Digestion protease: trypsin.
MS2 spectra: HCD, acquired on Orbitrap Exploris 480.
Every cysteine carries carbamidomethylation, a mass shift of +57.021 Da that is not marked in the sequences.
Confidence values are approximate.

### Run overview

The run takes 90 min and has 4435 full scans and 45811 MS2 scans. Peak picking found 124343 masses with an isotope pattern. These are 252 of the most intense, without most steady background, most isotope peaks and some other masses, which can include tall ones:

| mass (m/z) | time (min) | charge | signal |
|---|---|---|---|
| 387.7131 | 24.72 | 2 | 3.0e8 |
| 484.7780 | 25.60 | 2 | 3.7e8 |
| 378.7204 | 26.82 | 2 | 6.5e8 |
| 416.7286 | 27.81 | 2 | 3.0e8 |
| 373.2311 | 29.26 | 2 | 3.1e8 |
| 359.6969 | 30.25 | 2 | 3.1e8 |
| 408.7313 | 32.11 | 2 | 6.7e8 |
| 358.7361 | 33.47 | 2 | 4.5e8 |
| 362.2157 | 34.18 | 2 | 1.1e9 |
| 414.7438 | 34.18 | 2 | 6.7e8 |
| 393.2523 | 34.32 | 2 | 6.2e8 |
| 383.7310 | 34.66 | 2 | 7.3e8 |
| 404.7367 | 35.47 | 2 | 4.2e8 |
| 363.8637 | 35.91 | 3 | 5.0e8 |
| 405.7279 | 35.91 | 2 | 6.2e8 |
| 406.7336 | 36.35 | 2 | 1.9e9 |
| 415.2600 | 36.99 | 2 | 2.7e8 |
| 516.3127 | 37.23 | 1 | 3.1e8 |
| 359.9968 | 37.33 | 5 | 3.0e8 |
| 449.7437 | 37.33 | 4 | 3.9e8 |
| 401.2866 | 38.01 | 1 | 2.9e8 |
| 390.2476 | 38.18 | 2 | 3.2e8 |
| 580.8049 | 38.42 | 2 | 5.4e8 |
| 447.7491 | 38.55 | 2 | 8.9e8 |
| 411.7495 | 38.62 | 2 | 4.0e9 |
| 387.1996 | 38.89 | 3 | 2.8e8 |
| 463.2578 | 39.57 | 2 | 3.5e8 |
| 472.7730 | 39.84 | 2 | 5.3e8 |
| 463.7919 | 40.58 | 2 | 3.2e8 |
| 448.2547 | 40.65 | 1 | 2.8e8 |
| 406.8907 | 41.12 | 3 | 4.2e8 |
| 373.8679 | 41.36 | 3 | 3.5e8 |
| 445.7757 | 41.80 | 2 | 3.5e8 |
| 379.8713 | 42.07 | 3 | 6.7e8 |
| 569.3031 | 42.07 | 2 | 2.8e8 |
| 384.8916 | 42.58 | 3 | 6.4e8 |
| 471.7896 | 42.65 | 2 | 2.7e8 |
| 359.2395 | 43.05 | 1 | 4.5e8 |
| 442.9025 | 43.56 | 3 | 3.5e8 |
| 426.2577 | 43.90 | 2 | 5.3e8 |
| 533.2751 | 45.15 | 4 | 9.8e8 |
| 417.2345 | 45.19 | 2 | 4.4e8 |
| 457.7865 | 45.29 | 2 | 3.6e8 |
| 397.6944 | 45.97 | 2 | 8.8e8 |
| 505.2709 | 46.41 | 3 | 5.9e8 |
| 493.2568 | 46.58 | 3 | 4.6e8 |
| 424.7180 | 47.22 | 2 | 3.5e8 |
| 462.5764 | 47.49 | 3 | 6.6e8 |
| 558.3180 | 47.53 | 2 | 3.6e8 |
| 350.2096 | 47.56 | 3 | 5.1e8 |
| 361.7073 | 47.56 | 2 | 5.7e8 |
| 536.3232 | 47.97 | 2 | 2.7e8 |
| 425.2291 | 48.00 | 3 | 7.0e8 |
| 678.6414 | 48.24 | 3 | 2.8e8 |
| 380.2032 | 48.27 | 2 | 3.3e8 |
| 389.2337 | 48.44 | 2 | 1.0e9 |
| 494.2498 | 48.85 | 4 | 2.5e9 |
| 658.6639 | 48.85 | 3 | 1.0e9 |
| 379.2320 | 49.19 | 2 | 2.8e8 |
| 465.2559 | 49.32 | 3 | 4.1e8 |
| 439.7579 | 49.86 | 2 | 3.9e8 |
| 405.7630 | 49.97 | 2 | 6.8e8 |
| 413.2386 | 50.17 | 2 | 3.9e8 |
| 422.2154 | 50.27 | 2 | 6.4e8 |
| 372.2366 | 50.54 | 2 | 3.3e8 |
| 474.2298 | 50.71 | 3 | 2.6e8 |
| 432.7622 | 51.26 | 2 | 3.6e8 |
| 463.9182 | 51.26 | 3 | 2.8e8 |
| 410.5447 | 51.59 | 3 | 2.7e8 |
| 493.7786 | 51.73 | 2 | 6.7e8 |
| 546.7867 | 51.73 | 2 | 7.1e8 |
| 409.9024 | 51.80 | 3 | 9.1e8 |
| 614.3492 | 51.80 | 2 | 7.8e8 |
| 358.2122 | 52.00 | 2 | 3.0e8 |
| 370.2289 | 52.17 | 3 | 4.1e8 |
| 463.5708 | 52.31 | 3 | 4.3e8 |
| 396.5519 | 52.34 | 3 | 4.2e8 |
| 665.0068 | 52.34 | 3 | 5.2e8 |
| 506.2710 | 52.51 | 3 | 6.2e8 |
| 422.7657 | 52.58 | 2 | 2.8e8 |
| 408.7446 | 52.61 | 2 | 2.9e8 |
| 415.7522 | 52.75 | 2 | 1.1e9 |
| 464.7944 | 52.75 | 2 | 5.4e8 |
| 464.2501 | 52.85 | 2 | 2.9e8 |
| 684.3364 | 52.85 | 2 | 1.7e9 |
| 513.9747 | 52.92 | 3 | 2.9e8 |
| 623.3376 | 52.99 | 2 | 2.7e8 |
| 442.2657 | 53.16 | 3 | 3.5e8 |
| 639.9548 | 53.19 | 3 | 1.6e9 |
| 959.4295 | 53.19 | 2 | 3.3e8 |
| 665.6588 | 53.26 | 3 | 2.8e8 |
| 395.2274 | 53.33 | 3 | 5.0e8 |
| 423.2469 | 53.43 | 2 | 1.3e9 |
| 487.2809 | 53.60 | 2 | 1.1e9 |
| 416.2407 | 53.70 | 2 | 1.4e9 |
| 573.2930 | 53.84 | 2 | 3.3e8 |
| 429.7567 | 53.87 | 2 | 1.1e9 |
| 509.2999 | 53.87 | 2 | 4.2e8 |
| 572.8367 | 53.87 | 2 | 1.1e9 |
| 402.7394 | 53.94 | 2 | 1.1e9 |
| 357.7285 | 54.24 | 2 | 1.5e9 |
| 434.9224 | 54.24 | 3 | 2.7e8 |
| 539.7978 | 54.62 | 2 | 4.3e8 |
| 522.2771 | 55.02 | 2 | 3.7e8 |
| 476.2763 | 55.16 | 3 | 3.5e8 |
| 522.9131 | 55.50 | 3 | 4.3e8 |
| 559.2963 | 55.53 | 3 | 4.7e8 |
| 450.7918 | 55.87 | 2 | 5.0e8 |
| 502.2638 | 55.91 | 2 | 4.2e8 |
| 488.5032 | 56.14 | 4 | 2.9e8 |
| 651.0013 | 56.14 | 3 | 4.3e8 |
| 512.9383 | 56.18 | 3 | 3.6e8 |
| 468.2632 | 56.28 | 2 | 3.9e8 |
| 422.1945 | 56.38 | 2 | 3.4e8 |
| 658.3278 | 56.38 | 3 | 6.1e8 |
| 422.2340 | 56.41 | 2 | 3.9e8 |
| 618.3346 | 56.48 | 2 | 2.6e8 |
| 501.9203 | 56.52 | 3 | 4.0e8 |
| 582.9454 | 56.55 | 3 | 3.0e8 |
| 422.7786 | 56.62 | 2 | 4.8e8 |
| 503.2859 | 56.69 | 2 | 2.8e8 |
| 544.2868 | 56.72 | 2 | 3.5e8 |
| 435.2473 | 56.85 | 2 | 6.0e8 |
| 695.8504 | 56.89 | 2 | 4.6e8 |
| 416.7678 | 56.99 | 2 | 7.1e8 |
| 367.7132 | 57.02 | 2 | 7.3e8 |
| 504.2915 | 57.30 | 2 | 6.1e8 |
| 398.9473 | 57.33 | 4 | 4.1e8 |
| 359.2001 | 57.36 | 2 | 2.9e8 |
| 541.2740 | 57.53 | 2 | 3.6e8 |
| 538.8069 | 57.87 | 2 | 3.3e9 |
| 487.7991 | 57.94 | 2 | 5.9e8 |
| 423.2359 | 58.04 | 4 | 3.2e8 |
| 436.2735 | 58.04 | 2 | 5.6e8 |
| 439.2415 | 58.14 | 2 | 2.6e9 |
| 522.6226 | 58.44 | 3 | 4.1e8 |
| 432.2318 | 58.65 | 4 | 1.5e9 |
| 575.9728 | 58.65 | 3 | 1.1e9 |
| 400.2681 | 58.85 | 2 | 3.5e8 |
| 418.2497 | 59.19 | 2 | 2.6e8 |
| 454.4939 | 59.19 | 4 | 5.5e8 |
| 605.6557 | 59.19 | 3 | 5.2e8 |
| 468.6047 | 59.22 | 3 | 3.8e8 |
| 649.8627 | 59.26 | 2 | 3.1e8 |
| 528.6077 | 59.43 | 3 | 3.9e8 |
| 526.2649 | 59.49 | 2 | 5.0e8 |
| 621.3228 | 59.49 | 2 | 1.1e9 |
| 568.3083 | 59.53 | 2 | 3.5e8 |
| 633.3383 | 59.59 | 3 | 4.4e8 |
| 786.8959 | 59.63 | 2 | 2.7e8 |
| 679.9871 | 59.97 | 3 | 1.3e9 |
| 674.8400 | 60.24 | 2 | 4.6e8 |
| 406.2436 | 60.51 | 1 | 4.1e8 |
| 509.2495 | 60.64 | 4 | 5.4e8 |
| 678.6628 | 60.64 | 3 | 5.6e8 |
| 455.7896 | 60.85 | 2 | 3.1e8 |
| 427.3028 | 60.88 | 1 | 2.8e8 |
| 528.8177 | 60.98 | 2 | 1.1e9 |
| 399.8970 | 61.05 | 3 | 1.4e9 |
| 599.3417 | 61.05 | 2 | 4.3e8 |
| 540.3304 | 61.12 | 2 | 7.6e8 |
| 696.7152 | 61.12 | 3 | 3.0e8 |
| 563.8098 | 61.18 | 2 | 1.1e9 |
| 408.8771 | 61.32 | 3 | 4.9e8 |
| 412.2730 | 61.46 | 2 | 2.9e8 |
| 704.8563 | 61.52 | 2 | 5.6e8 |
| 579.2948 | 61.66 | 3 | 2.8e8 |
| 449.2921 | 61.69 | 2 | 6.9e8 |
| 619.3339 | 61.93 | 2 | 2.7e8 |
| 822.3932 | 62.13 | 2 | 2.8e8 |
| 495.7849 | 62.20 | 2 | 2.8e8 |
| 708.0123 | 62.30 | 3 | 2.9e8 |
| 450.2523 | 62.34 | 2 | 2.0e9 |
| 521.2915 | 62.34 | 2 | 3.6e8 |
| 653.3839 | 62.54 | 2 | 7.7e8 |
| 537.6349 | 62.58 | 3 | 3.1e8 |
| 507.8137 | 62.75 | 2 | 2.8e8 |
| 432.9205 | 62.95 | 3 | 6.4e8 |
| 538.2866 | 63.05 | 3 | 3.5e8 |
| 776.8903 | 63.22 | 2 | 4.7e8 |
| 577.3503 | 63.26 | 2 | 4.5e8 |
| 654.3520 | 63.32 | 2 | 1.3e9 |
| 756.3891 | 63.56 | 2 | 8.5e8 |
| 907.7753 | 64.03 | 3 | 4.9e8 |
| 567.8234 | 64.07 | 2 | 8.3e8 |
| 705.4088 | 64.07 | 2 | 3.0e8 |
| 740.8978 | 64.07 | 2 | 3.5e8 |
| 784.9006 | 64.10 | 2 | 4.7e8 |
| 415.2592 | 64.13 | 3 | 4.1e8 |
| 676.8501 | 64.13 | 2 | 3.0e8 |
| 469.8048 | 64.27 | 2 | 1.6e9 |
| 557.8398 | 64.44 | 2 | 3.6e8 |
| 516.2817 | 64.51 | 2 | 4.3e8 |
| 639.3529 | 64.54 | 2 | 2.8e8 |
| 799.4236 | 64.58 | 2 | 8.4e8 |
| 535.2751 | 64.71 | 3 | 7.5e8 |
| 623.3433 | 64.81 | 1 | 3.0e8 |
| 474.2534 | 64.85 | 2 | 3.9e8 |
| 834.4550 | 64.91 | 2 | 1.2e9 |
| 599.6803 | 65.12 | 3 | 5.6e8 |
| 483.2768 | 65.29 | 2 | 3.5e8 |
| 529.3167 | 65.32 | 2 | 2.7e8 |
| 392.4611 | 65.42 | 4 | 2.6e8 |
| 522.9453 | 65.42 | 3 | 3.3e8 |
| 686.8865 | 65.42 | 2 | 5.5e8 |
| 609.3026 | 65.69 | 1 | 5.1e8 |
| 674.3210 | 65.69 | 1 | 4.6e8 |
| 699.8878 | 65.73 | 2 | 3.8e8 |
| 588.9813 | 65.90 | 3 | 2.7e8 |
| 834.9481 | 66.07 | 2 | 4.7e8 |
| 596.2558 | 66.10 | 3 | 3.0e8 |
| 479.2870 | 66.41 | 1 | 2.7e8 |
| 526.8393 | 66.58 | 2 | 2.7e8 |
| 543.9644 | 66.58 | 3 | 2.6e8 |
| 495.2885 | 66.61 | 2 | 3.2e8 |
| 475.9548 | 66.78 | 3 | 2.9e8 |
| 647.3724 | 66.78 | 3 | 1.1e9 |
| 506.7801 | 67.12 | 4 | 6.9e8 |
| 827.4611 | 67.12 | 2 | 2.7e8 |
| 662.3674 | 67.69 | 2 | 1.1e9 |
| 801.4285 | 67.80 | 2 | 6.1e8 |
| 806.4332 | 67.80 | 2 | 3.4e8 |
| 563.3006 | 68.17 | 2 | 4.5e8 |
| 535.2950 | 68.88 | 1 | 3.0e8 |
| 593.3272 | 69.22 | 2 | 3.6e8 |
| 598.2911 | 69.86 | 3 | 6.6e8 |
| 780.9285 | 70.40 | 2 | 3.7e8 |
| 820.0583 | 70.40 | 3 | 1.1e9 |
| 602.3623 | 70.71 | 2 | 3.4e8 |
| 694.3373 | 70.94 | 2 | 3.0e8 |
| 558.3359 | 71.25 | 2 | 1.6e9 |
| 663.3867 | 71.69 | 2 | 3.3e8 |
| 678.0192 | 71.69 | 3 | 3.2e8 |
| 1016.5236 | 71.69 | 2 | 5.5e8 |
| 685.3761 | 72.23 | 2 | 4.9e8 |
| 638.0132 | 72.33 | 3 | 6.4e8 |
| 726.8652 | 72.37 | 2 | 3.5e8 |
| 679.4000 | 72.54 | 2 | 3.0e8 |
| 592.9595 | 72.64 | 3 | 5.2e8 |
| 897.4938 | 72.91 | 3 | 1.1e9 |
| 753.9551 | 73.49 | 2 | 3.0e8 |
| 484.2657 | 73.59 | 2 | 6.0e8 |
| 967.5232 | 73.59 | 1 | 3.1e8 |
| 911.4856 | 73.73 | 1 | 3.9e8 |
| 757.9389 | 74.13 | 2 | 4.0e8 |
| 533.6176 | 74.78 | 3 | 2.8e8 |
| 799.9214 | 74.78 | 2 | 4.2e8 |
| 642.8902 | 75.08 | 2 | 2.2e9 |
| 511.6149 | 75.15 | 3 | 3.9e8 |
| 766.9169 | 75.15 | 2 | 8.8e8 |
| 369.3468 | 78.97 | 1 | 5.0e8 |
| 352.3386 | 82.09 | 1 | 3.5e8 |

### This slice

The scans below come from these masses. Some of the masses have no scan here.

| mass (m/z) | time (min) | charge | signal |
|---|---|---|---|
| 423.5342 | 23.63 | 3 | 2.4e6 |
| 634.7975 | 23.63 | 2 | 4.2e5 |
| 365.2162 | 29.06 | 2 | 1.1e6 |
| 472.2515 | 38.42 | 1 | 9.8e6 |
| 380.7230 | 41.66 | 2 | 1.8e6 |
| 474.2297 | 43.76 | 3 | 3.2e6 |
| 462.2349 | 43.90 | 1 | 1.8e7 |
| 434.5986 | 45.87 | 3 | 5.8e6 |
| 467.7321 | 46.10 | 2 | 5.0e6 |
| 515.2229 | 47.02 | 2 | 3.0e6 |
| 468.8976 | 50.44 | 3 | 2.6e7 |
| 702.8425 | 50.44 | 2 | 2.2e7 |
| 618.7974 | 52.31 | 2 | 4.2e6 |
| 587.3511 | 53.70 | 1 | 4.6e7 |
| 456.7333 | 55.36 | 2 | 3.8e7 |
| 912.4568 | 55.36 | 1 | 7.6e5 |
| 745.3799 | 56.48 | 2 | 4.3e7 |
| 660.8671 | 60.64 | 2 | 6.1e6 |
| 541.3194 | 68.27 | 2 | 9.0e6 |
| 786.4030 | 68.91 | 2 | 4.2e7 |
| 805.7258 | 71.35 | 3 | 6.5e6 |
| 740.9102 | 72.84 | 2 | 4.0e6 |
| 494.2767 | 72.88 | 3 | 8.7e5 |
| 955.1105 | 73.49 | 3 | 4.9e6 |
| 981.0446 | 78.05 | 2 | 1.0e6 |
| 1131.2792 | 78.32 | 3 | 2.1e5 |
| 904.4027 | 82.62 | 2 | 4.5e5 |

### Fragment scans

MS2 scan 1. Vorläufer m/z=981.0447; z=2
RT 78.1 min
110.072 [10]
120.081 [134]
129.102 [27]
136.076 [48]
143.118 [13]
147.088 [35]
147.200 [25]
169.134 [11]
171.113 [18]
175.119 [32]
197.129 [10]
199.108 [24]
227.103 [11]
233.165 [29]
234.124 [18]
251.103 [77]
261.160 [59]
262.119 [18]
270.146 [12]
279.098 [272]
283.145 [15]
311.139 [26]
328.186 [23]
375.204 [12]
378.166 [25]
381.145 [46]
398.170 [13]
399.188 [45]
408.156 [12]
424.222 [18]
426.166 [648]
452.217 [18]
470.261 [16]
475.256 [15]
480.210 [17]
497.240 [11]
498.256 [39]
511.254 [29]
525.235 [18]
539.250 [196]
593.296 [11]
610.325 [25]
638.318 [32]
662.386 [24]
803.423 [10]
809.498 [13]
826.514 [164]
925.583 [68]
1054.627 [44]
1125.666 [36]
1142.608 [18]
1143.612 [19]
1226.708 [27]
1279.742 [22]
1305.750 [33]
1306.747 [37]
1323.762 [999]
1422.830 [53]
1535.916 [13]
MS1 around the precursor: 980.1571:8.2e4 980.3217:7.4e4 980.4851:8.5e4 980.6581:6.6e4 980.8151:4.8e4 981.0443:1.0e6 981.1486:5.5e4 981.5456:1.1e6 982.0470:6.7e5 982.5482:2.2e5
Putative peptide: DYFLVPTAEVPLTNLLR, 99%
What each peak is:
mz,ion
120.081,immonium F
136.076,immonium Y
169.134,internal VP-CO
171.113,internal PT-CO
175.119,y(1)
197.129,internal VP
199.108,internal PT
233.165,internal FL-CO
251.103,a(2)
261.160,internal FL
270.146,internal PTA
279.098,b(2)
283.145,internal YF-CO
311.139,internal YF
398.170,a(3)
399.188,internal PTAE
408.156,b(3)-H2O
424.222,internal YFL
426.166,b(3)
498.256,internal PTAEV
511.254,a(4)
539.250,b(4)
610.325,a(5)
638.318,b(5)
662.386,y(12)(2+)
826.514,y(7)
925.583,y(8)
1054.627,y(9)
1125.666,y(10)
1226.708,y(11)
1305.750,y(12)-H2O
1306.747,y(12)-NH3
1323.762,y(12)
1422.830,y(13)
1535.916,y(14)

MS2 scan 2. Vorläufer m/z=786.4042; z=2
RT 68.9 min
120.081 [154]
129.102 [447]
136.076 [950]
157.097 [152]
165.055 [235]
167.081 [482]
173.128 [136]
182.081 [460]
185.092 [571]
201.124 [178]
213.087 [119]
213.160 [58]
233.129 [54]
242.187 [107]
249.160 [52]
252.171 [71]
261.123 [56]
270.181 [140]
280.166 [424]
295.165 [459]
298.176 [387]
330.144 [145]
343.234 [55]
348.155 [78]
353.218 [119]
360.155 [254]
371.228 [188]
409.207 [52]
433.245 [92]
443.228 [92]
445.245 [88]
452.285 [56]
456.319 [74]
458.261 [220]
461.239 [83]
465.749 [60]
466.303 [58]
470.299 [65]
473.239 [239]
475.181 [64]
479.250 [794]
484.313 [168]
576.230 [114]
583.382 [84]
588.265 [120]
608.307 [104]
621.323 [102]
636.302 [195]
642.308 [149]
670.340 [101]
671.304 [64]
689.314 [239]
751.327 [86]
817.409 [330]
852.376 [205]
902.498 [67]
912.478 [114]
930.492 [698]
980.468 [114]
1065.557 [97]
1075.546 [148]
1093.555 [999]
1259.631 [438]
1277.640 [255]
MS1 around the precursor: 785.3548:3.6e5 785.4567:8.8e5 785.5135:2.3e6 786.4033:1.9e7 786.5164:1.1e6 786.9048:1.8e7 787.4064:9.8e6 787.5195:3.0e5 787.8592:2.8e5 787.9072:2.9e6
Putative peptide: LKTDPDFLYPSIY, 99%
What each peak is:
mz,ion
120.081,immonium F
136.076,immonium Y
157.097,internal PS-CO
167.081,internal PS-H2O
173.128,internal SI-CO
182.081,y(1)
185.092,internal PS
201.124,internal SI
213.087,internal DP
233.129,internal YP-CO
242.187,b(2)
261.123,internal YP
280.166,internal PSI-H2O
295.165,y(2)
298.176,internal PSI
330.144,internal YPS-H2O
343.234,b(3)
348.155,internal YPS
360.155,internal PDF
409.207,b(7)(2+)
458.261,b(4)
461.239,y(4)-H2O
465.749,b(8)(2+)
473.239,internal PDFL
475.181,internal DPDF
479.250,y(4)
636.302,internal PDFLY
642.308,y(5)
670.340,b(6)
817.409,b(7)
902.498,a(8)
912.478,b(8)-H2O
930.492,b(8)
1065.557,a(9)
1075.546,b(9)-H2O
1093.555,b(9)
1259.631,b(11)-H2O
1277.640,b(11)

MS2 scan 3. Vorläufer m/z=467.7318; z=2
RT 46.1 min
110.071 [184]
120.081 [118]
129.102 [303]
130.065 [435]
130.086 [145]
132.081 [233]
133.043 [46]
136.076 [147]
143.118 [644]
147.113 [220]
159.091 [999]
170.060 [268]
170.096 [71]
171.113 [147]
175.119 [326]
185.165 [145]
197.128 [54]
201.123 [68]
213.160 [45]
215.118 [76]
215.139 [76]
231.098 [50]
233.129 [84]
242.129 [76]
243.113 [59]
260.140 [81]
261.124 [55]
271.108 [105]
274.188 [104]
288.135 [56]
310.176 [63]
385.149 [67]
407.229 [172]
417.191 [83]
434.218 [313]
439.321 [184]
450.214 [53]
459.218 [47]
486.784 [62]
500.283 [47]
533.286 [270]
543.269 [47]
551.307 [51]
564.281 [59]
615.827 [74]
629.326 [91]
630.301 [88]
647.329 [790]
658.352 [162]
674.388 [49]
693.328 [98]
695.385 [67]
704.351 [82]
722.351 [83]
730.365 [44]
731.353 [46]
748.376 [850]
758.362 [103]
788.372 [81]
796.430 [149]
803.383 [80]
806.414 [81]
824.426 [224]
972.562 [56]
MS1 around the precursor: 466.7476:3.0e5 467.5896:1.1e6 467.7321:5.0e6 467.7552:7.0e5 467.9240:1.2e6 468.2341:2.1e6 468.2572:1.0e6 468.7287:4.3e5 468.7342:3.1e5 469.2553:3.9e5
Putative peptide: WTNVCVR, 99%
What each peak is:
mz,ion
133.043,immonium C(cam)
159.091,immonium W
175.119,y(1)
260.140,a(2)
274.188,y(2)
288.135,b(2)
385.149,b(3)-NH3
417.191,y(3)-NH3
434.218,y(3)
459.218,precursor-NH3(2+)
533.286,y(4)
630.301,y(5)-NH3
647.329,y(5)
730.365,y(6)-H2O
731.353,y(6)-NH3
748.376,y(6)

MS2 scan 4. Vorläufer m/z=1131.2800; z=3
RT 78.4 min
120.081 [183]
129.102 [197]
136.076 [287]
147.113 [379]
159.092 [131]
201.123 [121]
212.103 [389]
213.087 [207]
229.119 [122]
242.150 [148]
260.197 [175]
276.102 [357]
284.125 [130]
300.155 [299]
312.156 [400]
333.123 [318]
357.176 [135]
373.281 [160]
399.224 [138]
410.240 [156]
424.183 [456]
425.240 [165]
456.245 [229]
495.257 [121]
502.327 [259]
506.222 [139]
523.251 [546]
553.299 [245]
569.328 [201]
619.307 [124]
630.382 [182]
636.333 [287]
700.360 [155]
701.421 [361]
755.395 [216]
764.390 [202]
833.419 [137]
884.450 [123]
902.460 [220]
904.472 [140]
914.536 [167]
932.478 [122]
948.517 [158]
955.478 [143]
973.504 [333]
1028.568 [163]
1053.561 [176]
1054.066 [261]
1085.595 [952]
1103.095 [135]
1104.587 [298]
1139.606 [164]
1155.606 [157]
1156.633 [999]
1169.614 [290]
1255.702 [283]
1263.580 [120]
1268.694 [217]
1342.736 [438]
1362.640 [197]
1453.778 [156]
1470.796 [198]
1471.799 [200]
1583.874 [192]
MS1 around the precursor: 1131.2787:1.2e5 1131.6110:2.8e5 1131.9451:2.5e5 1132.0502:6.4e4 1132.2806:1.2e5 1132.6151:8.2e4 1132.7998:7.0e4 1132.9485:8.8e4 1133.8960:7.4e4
Putative peptide: ADIVGLGEFALTVPNPDVIQSVAGNNVAQELIK, 99%
What each peak is:
mz,ion
120.081,immonium F
129.102,y(1)-H2O
147.113,y(1)
201.123,internal TV
212.103,internal PN
213.087,internal PD
229.119,internal DI
242.150,internal IQ
260.197,y(2)
300.155,b(3)
312.156,internal PDV
357.176,internal GLGE
373.281,y(3)
399.224,b(4)
424.183,internal PNPD
425.240,internal PDVI
456.245,b(5)
502.327,y(4)
523.251,internal PNPDV
553.299,internal PDVIQ
569.328,b(6)
630.382,y(5)
636.333,internal PNPDVI
701.421,y(6)
755.395,b(8)
884.450,b(9)-H2O
902.460,b(9)
914.536,y(8)
955.478,b(10)-H2O
973.504,b(10)
1028.568,y(9)
1053.561,y(20)(2+)
1054.066,y(20)(2+)+i
1085.595,y(10)
1103.095,y(21)(2+)
1139.606,y(11)-NH3
1156.633,y(11)
1169.614,b(12)-H2O
1255.702,y(12)
1268.694,b(13)-H2O
1342.736,y(13)
1453.778,y(14)-NH3
1470.796,y(14)
1471.799,y(14)+i
1583.874,y(15)

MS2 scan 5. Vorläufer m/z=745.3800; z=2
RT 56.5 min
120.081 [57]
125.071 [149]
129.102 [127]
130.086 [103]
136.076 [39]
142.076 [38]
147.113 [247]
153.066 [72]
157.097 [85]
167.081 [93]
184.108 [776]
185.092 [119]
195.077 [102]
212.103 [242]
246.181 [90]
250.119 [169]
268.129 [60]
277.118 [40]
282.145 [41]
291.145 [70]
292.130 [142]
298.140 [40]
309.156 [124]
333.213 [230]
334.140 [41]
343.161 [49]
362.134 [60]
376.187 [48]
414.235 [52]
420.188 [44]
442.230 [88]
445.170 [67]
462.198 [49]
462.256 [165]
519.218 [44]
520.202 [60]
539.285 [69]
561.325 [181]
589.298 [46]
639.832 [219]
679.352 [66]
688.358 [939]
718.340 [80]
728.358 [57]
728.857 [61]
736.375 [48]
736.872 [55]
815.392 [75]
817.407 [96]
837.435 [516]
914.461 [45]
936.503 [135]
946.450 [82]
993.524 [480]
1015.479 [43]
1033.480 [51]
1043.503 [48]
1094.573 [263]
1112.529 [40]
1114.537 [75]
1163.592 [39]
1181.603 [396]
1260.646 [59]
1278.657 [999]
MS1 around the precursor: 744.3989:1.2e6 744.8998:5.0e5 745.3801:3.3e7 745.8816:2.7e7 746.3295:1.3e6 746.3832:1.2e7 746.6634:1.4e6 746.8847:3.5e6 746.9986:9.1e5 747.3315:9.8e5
Putative peptide: NPPSTGVFEVESVK, 99%
What each peak is:
mz,ion
120.081,immonium F
129.102,y(1)-H2O
130.086,y(1)-NH3
147.113,y(1)
157.097,internal GV
167.081,internal PS-H2O
184.108,a(2)
185.092,internal PS
195.077,b(2)-NH3
212.103,b(2)
246.181,y(2)
277.118,internal FE
282.145,internal PPS
291.145,b(3)-H2O
292.130,b(3)-NH3
309.156,b(3)
333.213,y(3)
343.161,internal PSTG
376.187,internal VFE
442.230,internal PSTGV
462.256,y(4)
539.285,internal PPSTGV
561.325,y(5)
589.298,internal PSTGVF
639.832,y(12)(2+)
679.352,y(13)-H2O(2+)
688.358,y(13)(2+)
736.375,precursor-H2O(2+)
736.872,precursor-NH3(2+)
837.435,y(7)
936.503,y(8)
993.524,y(9)
1094.573,y(10)
1163.592,y(11)-H2O
1181.603,y(11)
1260.646,y(12)-H2O
1278.657,y(12)

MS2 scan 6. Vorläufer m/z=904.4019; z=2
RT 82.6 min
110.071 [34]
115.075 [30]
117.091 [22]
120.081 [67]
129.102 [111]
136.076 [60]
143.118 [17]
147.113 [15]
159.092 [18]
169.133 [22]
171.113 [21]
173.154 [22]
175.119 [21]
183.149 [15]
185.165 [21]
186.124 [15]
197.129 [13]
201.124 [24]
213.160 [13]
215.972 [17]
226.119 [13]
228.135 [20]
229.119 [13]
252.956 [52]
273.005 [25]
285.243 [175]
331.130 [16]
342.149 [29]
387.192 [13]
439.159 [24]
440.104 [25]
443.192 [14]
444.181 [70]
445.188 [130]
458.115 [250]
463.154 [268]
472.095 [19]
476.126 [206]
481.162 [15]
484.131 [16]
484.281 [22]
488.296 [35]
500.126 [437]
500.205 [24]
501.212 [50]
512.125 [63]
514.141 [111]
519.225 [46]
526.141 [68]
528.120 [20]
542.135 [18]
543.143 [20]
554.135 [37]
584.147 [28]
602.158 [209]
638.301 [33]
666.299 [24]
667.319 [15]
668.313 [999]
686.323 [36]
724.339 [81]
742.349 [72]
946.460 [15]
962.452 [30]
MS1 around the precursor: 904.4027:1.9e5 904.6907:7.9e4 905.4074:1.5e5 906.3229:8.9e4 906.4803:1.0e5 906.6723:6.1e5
Putative peptide: unknown

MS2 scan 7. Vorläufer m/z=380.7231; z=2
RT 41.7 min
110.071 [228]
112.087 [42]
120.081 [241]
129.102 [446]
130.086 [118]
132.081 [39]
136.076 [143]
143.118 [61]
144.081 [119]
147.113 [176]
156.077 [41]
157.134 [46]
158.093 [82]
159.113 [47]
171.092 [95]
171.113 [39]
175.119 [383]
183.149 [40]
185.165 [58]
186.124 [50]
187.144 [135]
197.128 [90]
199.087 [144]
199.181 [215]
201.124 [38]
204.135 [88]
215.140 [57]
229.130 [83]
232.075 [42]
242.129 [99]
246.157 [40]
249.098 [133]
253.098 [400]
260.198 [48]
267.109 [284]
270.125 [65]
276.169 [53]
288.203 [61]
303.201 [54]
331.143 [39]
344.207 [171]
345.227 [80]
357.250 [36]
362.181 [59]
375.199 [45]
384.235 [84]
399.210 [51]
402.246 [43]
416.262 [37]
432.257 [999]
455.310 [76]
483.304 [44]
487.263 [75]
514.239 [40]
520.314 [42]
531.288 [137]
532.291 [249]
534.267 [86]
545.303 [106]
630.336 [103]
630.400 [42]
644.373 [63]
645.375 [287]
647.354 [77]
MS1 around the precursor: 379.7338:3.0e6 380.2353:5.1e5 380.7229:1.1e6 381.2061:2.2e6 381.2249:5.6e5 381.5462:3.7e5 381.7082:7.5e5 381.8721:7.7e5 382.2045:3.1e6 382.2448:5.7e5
Putative peptide: ILCAVGK, 80%
What each peak is:
mz,ion
129.102,y(1)-H2O
130.086,y(1)-NH3
147.113,y(1)
186.124,y(2)-H2O
199.181,a(2)
204.135,y(2)
303.201,y(3)
534.267,y(5)
630.336,y(6)-NH3
647.354,y(6)

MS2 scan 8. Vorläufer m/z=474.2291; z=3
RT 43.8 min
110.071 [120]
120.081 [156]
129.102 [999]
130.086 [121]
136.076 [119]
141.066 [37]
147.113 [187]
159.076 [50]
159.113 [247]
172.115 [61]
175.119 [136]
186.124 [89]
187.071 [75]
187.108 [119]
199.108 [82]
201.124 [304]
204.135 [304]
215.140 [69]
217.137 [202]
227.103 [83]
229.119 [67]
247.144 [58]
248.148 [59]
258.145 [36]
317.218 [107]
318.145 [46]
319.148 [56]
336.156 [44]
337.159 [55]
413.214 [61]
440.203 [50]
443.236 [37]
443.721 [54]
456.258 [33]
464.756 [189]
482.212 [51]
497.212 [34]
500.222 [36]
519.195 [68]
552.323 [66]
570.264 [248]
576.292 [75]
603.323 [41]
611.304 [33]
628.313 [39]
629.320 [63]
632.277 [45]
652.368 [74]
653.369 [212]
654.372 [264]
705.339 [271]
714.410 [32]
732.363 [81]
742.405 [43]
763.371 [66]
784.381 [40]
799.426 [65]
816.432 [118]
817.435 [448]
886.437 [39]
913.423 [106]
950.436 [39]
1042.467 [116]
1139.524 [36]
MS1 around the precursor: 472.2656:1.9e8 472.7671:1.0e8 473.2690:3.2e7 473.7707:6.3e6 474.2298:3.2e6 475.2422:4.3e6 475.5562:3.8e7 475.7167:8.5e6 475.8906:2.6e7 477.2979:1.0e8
Putative peptide: DLEIAM[Oxidation]EEGNKR, 90%
What each peak is:
mz,ion
175.119,y(1)
201.124,a(2)
229.119,b(2)
440.203,y(7)(2+)
603.323,y(5)
732.363,y(6)
886.437,y(8)-CH4SO
950.436,y(8)

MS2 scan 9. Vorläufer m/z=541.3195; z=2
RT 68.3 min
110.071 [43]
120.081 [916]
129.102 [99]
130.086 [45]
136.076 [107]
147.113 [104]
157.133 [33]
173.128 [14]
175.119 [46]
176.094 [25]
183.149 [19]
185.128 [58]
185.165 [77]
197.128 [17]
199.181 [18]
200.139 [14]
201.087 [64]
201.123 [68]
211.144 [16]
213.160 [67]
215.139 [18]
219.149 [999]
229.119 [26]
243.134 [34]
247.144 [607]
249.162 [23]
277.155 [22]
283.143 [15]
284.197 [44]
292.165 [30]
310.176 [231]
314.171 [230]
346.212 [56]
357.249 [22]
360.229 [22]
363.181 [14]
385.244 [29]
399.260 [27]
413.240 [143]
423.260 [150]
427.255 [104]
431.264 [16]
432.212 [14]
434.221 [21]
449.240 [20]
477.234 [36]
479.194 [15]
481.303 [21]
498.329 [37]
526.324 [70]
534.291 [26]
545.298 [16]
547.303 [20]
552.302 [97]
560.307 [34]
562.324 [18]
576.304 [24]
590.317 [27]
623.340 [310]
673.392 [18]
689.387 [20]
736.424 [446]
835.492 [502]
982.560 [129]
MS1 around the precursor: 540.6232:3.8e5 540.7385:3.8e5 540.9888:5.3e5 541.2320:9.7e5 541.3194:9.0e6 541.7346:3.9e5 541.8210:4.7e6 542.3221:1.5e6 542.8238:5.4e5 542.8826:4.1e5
Putative peptide: VFVLAELYK, 99%
What each peak is:
mz,ion
120.081,immonium F
129.102,y(1)-H2O
130.086,y(1)-NH3
136.076,immonium Y
147.113,y(1)
157.133,internal LA-CO
185.128,internal LA
185.165,internal VL-CO
201.087,internal AE
213.160,internal VL
215.139,internal EL-CO
219.149,a(2)
243.134,internal EL
247.144,b(2)
249.162,internal LY-CO
277.155,internal LY
284.197,internal VLA
292.165,y(2)-H2O
310.176,y(2)
314.171,internal LAE
346.212,b(3)
360.229,internal FVL
413.240,internal VLAE
423.260,y(3)
427.255,internal LAEL
431.264,internal FVLA
477.234,internal AELY
534.291,y(4)-H2O
552.302,y(4)
623.340,y(5)
736.424,y(6)
835.492,y(7)
982.560,y(8)

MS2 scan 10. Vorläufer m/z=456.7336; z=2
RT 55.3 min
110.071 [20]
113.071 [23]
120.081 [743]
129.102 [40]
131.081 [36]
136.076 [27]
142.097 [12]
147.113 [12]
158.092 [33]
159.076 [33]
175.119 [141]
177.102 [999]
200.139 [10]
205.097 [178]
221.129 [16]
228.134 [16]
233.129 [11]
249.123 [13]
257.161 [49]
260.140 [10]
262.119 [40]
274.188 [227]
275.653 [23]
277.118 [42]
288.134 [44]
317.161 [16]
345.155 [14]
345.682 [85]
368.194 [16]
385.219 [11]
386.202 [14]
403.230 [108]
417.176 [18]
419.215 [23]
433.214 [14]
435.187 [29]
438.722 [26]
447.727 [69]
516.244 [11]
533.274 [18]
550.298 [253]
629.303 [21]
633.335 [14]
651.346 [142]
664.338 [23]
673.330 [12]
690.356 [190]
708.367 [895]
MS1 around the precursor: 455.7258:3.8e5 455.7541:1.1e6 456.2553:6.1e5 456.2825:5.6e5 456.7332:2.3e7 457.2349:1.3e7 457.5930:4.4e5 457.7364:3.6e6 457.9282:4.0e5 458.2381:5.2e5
Putative peptide: GFGTFEVR, 99%
What each peak is:
mz,ion
120.081,immonium F
131.081,internal GT-CO
158.092,y(1)-NH3
159.076,internal GT
175.119,y(1)
177.102,a(2)
205.097,b(2)
221.129,internal TF-CO
249.123,internal TF
257.161,y(2)-NH3
262.119,b(3)
274.188,y(2)
275.653,y(4)(2+)
277.118,internal FE
345.155,b(4)-H2O
345.682,y(6)-H2O(2+)
385.219,y(3)-H2O
386.202,y(3)-NH3
403.230,y(3)
419.215,y(7)-H2O(2+)
435.187,internal GTFE
447.727,precursor-H2O(2+)
533.274,y(4)-NH3
550.298,y(4)
633.335,y(5)-H2O
651.346,y(5)
690.356,y(6)-H2O
708.367,y(6)

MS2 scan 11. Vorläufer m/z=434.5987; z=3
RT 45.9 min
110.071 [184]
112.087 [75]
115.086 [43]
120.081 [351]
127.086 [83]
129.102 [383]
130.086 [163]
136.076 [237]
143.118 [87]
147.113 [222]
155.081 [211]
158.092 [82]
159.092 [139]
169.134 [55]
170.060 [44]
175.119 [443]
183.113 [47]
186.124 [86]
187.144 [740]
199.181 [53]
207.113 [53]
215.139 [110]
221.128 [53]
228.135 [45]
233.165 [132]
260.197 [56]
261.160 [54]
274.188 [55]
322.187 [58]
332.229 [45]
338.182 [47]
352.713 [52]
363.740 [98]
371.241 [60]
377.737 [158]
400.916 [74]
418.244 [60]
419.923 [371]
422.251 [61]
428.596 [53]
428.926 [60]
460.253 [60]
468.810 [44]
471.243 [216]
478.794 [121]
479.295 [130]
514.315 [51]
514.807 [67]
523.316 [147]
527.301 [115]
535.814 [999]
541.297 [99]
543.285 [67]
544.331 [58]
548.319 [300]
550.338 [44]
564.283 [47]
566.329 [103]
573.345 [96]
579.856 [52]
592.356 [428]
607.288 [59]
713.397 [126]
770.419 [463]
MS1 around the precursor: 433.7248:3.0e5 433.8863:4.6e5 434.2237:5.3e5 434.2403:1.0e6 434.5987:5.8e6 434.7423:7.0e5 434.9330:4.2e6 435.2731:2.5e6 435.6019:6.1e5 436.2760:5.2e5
Putative peptide: TLNLRRPIYR, 98%
What each peak is:
mz,ion
112.087,immonium R-NH3
136.076,immonium Y
158.092,y(1)-NH3
175.119,y(1)
187.144,a(2)
215.139,b(2)
228.135,internal LN
338.182,y(2)
352.713,y(5)(2+)
377.737,b(6)(2+)
400.916,y(9)(3+)
422.251,y(6)-NH3(2+)
428.596,precursor-H2O(3+)
428.926,precursor-NH3(3+)
478.794,y(7)-NH3(2+)
479.295,y(7)-NH3(2+)+i
535.814,y(8)-NH3(2+)
544.331,y(8)(2+)
548.319,y(4)
592.356,y(9)-NH3(2+)

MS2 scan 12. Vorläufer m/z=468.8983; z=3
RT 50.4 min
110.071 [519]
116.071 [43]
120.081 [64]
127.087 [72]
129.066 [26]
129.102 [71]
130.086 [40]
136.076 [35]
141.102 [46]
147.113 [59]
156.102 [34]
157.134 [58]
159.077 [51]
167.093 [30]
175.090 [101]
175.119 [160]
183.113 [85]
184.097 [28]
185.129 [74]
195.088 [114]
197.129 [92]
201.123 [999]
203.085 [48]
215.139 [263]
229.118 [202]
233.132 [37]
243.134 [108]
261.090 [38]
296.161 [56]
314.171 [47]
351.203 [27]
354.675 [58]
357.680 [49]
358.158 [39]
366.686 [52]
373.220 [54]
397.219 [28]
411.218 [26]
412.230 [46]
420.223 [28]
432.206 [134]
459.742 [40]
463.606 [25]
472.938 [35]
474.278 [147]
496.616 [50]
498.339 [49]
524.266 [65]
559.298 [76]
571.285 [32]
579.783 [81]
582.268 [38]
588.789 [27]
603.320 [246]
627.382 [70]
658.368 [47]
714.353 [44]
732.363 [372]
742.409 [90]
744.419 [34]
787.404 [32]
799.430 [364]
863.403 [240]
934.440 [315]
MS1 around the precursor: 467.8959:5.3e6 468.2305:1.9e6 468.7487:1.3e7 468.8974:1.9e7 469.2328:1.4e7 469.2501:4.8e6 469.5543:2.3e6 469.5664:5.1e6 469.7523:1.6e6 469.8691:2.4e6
Relative to scan 8, this peptide measures about 15.99 Da lighter. Shared peaks include scan 8's b(2), y(1), y(5) and y(6). Shifted by that mass, divided by the ion's charge: scan 8's y(7)(2+) to 432.206, y(8) to 934.440.
Putative peptide: DLEIAMEEGNKR, 99%
What each peak is:
mz,ion
157.134,internal IA-CO
175.090,internal AM-CO
175.119,y(1)
185.129,internal IA
201.123,a(2)
203.085,internal AM
215.139,internal LE-CO
229.118,b(2)
243.134,internal LE
261.090,internal ME
296.161,internal EIA-H2O
314.171,internal EIA
357.680,y(6)-H2O(2+)
358.158,b(3)
366.686,y(6)(2+)
432.206,y(7)(2+)
474.278,y(4)
524.266,y(9)(2+)
579.783,y(10)-H2O(2+)
588.789,y(10)(2+)
603.320,y(5)
714.353,y(6)-H2O
732.363,y(6)
863.403,y(7)
934.440,y(8)
Looks chimeric with: M[Oxidation]LSGGGVEVFGHAK (3+), giving y(1) 147.113, y(4) 412.230, y(5) 559.298, y(6) 658.368, y(7) 787.404

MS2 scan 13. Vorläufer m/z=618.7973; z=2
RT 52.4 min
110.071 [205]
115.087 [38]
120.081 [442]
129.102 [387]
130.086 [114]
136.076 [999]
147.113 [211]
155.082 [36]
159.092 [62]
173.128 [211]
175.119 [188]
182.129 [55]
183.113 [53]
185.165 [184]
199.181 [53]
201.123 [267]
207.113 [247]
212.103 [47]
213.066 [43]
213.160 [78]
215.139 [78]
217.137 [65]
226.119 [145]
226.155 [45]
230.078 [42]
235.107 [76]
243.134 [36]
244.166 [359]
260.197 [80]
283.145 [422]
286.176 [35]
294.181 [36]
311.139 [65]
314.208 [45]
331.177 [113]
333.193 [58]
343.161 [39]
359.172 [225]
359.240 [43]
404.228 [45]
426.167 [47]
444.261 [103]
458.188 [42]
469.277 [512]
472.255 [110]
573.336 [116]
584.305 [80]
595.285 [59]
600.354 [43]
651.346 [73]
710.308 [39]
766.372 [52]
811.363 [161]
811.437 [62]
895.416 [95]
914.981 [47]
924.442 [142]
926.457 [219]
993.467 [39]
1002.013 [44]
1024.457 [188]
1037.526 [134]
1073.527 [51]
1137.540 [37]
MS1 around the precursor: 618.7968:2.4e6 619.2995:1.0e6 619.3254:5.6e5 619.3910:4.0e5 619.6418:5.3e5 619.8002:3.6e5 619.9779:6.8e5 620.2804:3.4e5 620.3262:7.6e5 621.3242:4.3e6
Putative peptide: YFDNIDPQPK, 99%
What each peak is:
mz,ion
120.081,immonium F
129.102,y(1)-H2O
130.086,y(1)-NH3
136.076,immonium Y
147.113,y(1)
226.119,internal PQ
226.155,y(2)-H2O
230.078,internal DN
244.166,y(2)
283.145,a(2)
311.139,b(2)
343.161,internal DNI
426.167,b(3)
458.188,internal DNID
469.277,y(4)
584.305,y(5)
811.437,y(7)
926.457,y(8)
1073.527,y(9)

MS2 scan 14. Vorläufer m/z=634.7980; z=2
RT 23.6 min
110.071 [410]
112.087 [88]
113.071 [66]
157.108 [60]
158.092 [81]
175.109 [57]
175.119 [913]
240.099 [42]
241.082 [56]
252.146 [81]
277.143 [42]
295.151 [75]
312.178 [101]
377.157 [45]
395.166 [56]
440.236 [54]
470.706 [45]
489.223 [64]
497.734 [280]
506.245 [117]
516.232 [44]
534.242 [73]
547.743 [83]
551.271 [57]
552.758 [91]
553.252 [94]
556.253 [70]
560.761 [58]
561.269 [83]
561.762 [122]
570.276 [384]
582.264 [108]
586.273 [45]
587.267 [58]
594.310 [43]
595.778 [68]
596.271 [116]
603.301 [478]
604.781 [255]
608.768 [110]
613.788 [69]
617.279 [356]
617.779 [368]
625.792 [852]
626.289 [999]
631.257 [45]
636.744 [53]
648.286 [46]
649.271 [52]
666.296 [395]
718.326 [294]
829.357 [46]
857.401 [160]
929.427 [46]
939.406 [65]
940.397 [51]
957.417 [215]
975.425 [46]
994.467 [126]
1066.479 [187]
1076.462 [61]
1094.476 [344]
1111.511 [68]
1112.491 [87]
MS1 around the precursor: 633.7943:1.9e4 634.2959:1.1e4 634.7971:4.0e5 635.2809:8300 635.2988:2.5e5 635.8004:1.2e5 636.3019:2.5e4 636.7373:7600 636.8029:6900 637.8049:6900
Putative peptide: EQHRDYQHR, 99%
What each peak is:
mz,ion
110.071,immonium H
112.087,immonium R-NH3
157.108,y(1)-H2O
158.092,y(1)-NH3
175.119,y(1)
240.099,b(2)-H2O
241.082,b(2)-NH3
295.151,y(2)-NH3
312.178,y(2)
377.157,b(3)-H2O
395.166,b(3)
440.236,y(3)
497.734,y(7)-NH3(2+)
506.245,y(7)(2+)
534.242,b(4)-NH3
547.743,b(8)(2+)
551.271,b(4)
561.269,y(8)-H2O(2+)
561.762,y(8)-NH3(2+)
570.276,y(8)(2+)
586.273,y(4)-NH3
603.301,y(4)
625.792,precursor-H2O(2+)
626.289,precursor-NH3(2+)
648.286,b(5)-H2O
649.271,b(5)-NH3
666.296,b(5)
718.326,y(5)
829.357,b(6)
857.401,y(6)-NH3
929.427,a(7)
939.406,b(7)-H2O
940.397,b(7)-NH3
957.417,b(7)
994.467,y(7)-NH3
1066.479,a(8)
1076.462,b(8)-H2O
1094.476,b(8)

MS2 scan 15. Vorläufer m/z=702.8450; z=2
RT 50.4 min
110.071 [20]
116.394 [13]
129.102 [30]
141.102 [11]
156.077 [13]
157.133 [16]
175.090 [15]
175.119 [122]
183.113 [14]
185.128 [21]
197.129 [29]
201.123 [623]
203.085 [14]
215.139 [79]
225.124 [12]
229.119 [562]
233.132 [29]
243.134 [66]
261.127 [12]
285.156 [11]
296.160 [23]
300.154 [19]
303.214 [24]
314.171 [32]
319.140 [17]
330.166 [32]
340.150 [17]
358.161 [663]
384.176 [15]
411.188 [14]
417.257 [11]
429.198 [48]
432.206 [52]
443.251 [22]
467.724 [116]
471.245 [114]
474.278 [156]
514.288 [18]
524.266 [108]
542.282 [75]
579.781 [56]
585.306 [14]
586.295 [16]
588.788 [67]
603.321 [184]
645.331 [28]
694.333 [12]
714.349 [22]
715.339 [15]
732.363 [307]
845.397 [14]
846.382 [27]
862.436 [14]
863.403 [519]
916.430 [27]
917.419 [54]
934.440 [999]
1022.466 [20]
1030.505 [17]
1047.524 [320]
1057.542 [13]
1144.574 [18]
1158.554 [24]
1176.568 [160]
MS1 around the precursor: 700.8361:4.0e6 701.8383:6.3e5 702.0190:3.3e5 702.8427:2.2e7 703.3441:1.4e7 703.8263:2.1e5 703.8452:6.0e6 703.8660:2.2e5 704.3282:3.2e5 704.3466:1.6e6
Same neutral mass as scan 12, at another charge and at about the same time. Shared peaks include that scan's y(4), y(5), y(6), y(7), y(7)(2+), y(8), y(9)(2+) and y(10)(2+).
Putative peptide: DLEIAMEEGNKR, 99%
What each peak is:
mz,ion
157.133,internal IA-CO
175.090,internal AM-CO
175.119,y(1)
185.128,internal IA
201.123,a(2)
203.085,internal AM
215.139,internal LE-CO
225.124,internal LE-H2O
229.119,b(2)
243.134,internal LE
296.160,internal EIA-H2O
303.214,y(2)
314.171,internal EIA
330.166,a(3)
340.150,b(3)-H2O
358.161,b(3)
417.257,y(3)
432.206,y(7)(2+)
443.251,a(4)
467.724,y(8)(2+)
471.245,b(4)
474.278,y(4)
514.288,a(5)
524.266,y(9)(2+)
542.282,b(5)
579.781,y(10)-H2O(2+)
585.306,y(5)-H2O
586.295,y(5)-NH3
588.788,y(10)(2+)
603.321,y(5)
645.331,y(11)(2+)
694.333,precursor-NH3(2+)
714.349,y(6)-H2O
715.339,y(6)-NH3
732.363,y(6)
845.397,y(7)-H2O
846.382,y(7)-NH3
863.403,y(7)
916.430,y(8)-H2O
917.419,y(8)-NH3
934.440,y(8)
1030.505,y(9)-NH3
1047.524,y(9)
1158.554,y(10)-H2O
1176.568,y(10)

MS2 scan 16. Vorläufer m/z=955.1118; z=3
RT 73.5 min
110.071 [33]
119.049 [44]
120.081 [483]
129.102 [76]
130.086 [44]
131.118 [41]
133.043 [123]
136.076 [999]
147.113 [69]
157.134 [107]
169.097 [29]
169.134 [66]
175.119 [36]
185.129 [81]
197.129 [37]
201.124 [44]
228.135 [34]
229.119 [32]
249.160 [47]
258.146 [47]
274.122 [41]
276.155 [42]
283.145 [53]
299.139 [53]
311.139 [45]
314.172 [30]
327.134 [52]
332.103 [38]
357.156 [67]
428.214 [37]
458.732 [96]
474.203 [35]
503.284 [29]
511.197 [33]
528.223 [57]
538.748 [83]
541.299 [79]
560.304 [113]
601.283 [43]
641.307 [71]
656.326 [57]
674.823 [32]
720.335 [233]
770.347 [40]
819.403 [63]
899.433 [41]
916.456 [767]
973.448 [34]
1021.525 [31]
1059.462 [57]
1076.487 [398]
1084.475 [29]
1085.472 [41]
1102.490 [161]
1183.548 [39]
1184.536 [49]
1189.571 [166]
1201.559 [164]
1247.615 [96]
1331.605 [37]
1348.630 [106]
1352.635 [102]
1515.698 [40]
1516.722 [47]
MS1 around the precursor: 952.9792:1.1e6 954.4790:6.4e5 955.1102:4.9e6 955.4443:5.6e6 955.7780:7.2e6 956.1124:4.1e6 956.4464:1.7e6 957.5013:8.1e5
Putative peptide: ALENLDSTEEVFYYLCPVCGNIEK, 99%
What each peak is:
mz,ion
120.081,immonium F
129.102,y(1)-H2O
130.086,y(1)-NH3
133.043,immonium C(cam)
136.076,immonium Y
147.113,y(1)
157.134,a(2)
169.134,internal PV-CO
185.129,b(2)
197.129,internal PV
201.124,internal LD-CO
228.135,internal NL
229.119,internal LD
258.146,y(2)-H2O
274.122,internal LC
276.155,y(2)
283.145,internal FY-CO
299.139,internal YY-CO
311.139,internal FY
314.172,b(3)
327.134,internal YY
332.103,internal CGN
357.156,internal CPV
428.214,b(4)
458.732,y(8)(2+)
474.203,internal FYY
503.284,y(4)
528.223,internal PVCGN
538.748,y(9)(2+)
541.299,b(5)
560.304,y(5)
641.307,internal PVCGNI
656.326,b(6)
720.335,y(6)
819.403,y(7)
899.433,y(8)-NH3
916.456,y(8)
973.448,b(9)
1059.462,y(9)-NH3
1076.487,y(9)
1084.475,b(10)-H2O
1085.472,b(10)-NH3
1102.490,b(10)
1183.548,b(11)-H2O
1184.536,b(11)-NH3
1189.571,y(10)
1201.559,b(11)
1331.605,b(12)-NH3
1348.630,b(12)
1352.635,y(11)
1515.698,y(12)

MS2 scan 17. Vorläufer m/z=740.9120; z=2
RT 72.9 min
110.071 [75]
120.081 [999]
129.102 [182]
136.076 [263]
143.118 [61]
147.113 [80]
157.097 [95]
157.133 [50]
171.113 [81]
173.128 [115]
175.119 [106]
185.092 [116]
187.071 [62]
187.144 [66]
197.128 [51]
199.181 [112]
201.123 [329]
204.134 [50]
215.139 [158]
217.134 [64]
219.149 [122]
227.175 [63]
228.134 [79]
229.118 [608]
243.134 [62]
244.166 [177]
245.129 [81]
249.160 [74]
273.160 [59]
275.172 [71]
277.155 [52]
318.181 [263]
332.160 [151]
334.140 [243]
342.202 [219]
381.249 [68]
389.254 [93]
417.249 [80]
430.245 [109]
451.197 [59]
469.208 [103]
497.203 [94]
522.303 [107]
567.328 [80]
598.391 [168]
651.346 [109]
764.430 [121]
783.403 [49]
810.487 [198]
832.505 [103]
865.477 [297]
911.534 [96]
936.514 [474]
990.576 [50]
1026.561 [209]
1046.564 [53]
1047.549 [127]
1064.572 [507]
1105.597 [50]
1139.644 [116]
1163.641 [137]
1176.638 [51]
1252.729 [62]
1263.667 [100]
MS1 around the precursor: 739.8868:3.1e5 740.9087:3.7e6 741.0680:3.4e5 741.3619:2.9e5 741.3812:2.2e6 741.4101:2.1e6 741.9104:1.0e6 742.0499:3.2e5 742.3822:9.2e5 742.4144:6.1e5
Putative peptide: LGFVQATIEYALR, 99%
What each peak is:
mz,ion
120.081,immonium F
136.076,immonium Y
143.118,a(2)
171.113,b(2)
175.119,y(1)
187.144,internal TI-CO
197.128,internal TI-H2O
215.139,internal TI
228.134,internal VQ
243.134,internal IE
318.181,b(3)
389.254,a(4)
417.249,b(4)
522.303,y(4)
651.346,y(5)
764.430,y(6)
865.477,y(7)
936.514,y(8)
1046.564,y(9)-H2O
1047.549,y(9)-NH3
1064.572,y(9)
1163.641,y(10)

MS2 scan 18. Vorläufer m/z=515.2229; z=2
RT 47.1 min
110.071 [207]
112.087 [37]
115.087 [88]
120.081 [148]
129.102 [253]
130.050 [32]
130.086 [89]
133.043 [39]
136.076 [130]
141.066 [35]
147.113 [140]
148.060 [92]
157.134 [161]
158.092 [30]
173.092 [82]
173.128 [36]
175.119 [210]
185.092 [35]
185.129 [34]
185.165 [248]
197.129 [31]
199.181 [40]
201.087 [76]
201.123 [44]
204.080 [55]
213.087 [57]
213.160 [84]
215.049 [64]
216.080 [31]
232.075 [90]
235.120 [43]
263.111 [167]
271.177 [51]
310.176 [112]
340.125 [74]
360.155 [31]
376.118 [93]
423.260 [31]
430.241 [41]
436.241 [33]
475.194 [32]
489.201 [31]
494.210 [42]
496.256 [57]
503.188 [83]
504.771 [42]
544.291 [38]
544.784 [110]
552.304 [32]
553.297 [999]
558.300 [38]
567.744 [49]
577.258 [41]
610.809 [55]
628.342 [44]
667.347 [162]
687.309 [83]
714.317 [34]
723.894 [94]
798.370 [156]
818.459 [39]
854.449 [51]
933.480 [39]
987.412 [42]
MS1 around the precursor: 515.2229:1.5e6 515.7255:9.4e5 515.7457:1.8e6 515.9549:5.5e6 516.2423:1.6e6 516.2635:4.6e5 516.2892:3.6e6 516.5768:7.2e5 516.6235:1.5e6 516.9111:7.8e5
Putative peptide: ACMDEIYK, 90%
What each peak is:
mz,ion
129.102,y(1)-H2O
130.086,y(1)-NH3
133.043,immonium C(cam)
136.076,immonium Y
147.113,y(1)
204.080,a(2)
232.075,b(2)
310.176,y(2)
423.260,y(3)
552.304,y(4)
798.370,y(6)

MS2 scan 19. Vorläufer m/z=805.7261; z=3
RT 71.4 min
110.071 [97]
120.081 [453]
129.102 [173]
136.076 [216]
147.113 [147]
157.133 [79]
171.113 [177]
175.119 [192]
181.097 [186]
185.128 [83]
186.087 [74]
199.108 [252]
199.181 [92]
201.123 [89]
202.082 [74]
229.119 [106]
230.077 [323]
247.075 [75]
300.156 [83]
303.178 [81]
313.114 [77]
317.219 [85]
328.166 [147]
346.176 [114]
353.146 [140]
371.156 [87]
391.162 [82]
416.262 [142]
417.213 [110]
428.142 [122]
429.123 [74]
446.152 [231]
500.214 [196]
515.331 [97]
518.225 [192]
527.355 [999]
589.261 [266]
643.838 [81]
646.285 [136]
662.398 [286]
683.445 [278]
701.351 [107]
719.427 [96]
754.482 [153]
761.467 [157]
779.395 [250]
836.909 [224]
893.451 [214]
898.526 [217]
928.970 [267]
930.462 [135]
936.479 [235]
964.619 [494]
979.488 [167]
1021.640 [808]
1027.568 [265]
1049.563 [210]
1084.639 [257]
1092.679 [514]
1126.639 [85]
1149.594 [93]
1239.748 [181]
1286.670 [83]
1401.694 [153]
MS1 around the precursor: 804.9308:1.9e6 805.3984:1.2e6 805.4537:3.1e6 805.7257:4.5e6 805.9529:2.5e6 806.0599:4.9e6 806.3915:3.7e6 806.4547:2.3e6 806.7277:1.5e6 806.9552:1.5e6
Putative peptide: DNTDIALDGVDCVEHVFVIQR, 99%
What each peak is:
mz,ion
110.071,immonium H
120.081,immonium F
175.119,y(1)
202.082,a(2)
230.077,b(2)
300.156,internal DIA
303.178,y(2)
313.114,b(3)-H2O
416.262,y(3)
428.142,b(4)-H2O
429.123,b(4)-NH3
446.152,b(4)
515.331,y(4)
643.838,y(10)(2+)
662.398,y(5)
701.351,y(11)(2+)
761.467,y(6)
779.395,y(13)(2+)
836.909,y(14)(2+)
893.451,y(15)(2+)
898.526,y(7)
928.970,y(16)(2+)
1027.568,y(8)
1126.639,y(9)
1286.670,y(10)
1401.694,y(11)

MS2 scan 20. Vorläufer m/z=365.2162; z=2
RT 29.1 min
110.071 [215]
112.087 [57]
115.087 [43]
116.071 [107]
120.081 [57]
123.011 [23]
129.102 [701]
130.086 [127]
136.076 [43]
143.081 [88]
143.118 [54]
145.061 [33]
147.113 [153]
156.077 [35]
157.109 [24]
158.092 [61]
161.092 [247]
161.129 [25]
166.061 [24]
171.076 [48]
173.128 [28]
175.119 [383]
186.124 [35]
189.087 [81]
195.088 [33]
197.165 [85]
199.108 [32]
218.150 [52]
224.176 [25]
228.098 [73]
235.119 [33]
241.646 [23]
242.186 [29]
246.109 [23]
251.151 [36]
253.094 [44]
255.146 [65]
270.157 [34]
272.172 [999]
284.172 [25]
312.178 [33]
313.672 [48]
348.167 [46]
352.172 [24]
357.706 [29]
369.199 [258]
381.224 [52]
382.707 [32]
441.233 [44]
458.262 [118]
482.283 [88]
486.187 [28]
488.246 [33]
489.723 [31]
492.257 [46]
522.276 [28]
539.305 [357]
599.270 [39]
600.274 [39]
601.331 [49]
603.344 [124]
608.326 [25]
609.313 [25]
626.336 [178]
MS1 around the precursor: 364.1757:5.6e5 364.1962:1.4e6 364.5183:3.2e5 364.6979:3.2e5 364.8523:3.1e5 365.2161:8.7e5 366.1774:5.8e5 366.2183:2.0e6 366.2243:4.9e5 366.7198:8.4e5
Putative peptide: unassigned

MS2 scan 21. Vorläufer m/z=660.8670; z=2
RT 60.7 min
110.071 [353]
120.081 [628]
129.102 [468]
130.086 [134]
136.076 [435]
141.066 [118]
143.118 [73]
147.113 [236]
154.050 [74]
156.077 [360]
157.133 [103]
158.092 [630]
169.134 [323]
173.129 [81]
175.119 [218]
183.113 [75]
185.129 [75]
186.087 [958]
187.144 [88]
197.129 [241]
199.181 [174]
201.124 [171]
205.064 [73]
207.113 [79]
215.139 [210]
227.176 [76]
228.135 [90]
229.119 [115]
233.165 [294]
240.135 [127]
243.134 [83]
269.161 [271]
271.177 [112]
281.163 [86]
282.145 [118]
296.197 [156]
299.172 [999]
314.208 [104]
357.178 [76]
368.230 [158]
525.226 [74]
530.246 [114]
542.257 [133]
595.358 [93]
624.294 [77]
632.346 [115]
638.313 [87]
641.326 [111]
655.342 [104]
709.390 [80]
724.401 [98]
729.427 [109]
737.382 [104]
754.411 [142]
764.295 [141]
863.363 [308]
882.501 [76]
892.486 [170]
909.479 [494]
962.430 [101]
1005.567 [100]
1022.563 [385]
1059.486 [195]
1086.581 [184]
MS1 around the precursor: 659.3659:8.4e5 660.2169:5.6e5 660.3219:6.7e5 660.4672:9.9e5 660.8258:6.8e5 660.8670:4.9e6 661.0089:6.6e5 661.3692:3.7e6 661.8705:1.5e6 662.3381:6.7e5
Putative peptide: NAILGQENLVLH, 99%
What each peak is:
mz,ion
110.071,immonium H
156.077,y(1)
158.092,a(2)
186.087,b(2)
269.161,y(2)
271.177,a(3)
281.163,b(3)-H2O
282.145,b(3)-NH3
299.172,b(3)
357.178,internal ENL
368.230,y(3)
595.358,y(5)
724.401,y(6)
909.479,y(8)
1022.563,y(9)

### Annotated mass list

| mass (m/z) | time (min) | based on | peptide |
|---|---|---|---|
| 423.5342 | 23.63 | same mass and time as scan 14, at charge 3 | EQHRDYQHR |
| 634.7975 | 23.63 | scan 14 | EQHRDYQHR |
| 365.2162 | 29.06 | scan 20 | not assigned |
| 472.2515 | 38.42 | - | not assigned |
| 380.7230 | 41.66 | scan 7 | ILCAVGK (uncertain) |
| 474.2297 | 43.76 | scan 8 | DLEIAM[Oxidation]EEGNKR |
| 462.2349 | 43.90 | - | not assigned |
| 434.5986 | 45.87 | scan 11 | TLNLRRPIYR |
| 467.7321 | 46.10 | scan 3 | WTNVCVR |
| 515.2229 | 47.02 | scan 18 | ACMDEIYK |
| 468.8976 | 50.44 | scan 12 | DLEIAMEEGNKR |
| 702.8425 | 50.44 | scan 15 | DLEIAMEEGNKR |
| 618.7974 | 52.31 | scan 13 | YFDNIDPQPK |
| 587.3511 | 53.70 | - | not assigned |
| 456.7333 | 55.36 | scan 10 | GFGTFEVR |
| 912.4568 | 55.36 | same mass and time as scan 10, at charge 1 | GFGTFEVR |
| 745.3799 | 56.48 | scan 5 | NPPSTGVFEVESVK |
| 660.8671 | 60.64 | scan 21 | NAILGQENLVLH |
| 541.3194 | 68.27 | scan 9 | VFVLAELYK |
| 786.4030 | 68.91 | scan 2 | LKTDPDFLYPSIY |
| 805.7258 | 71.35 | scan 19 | DNTDIALDGVDCVEHVFVIQR |
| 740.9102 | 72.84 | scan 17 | LGFVQATIEYALR |
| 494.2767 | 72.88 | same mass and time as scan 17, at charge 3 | LGFVQATIEYALR |
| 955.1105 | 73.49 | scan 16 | ALENLDSTEEVFYYLCPVCGNIEK |
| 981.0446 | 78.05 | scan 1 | DYFLVPTAEVPLTNLLR |
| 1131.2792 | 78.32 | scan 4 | ADIVGLGEFALTVPNPDVIQSVAGNNVAQELIK |
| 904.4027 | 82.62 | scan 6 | not assigned |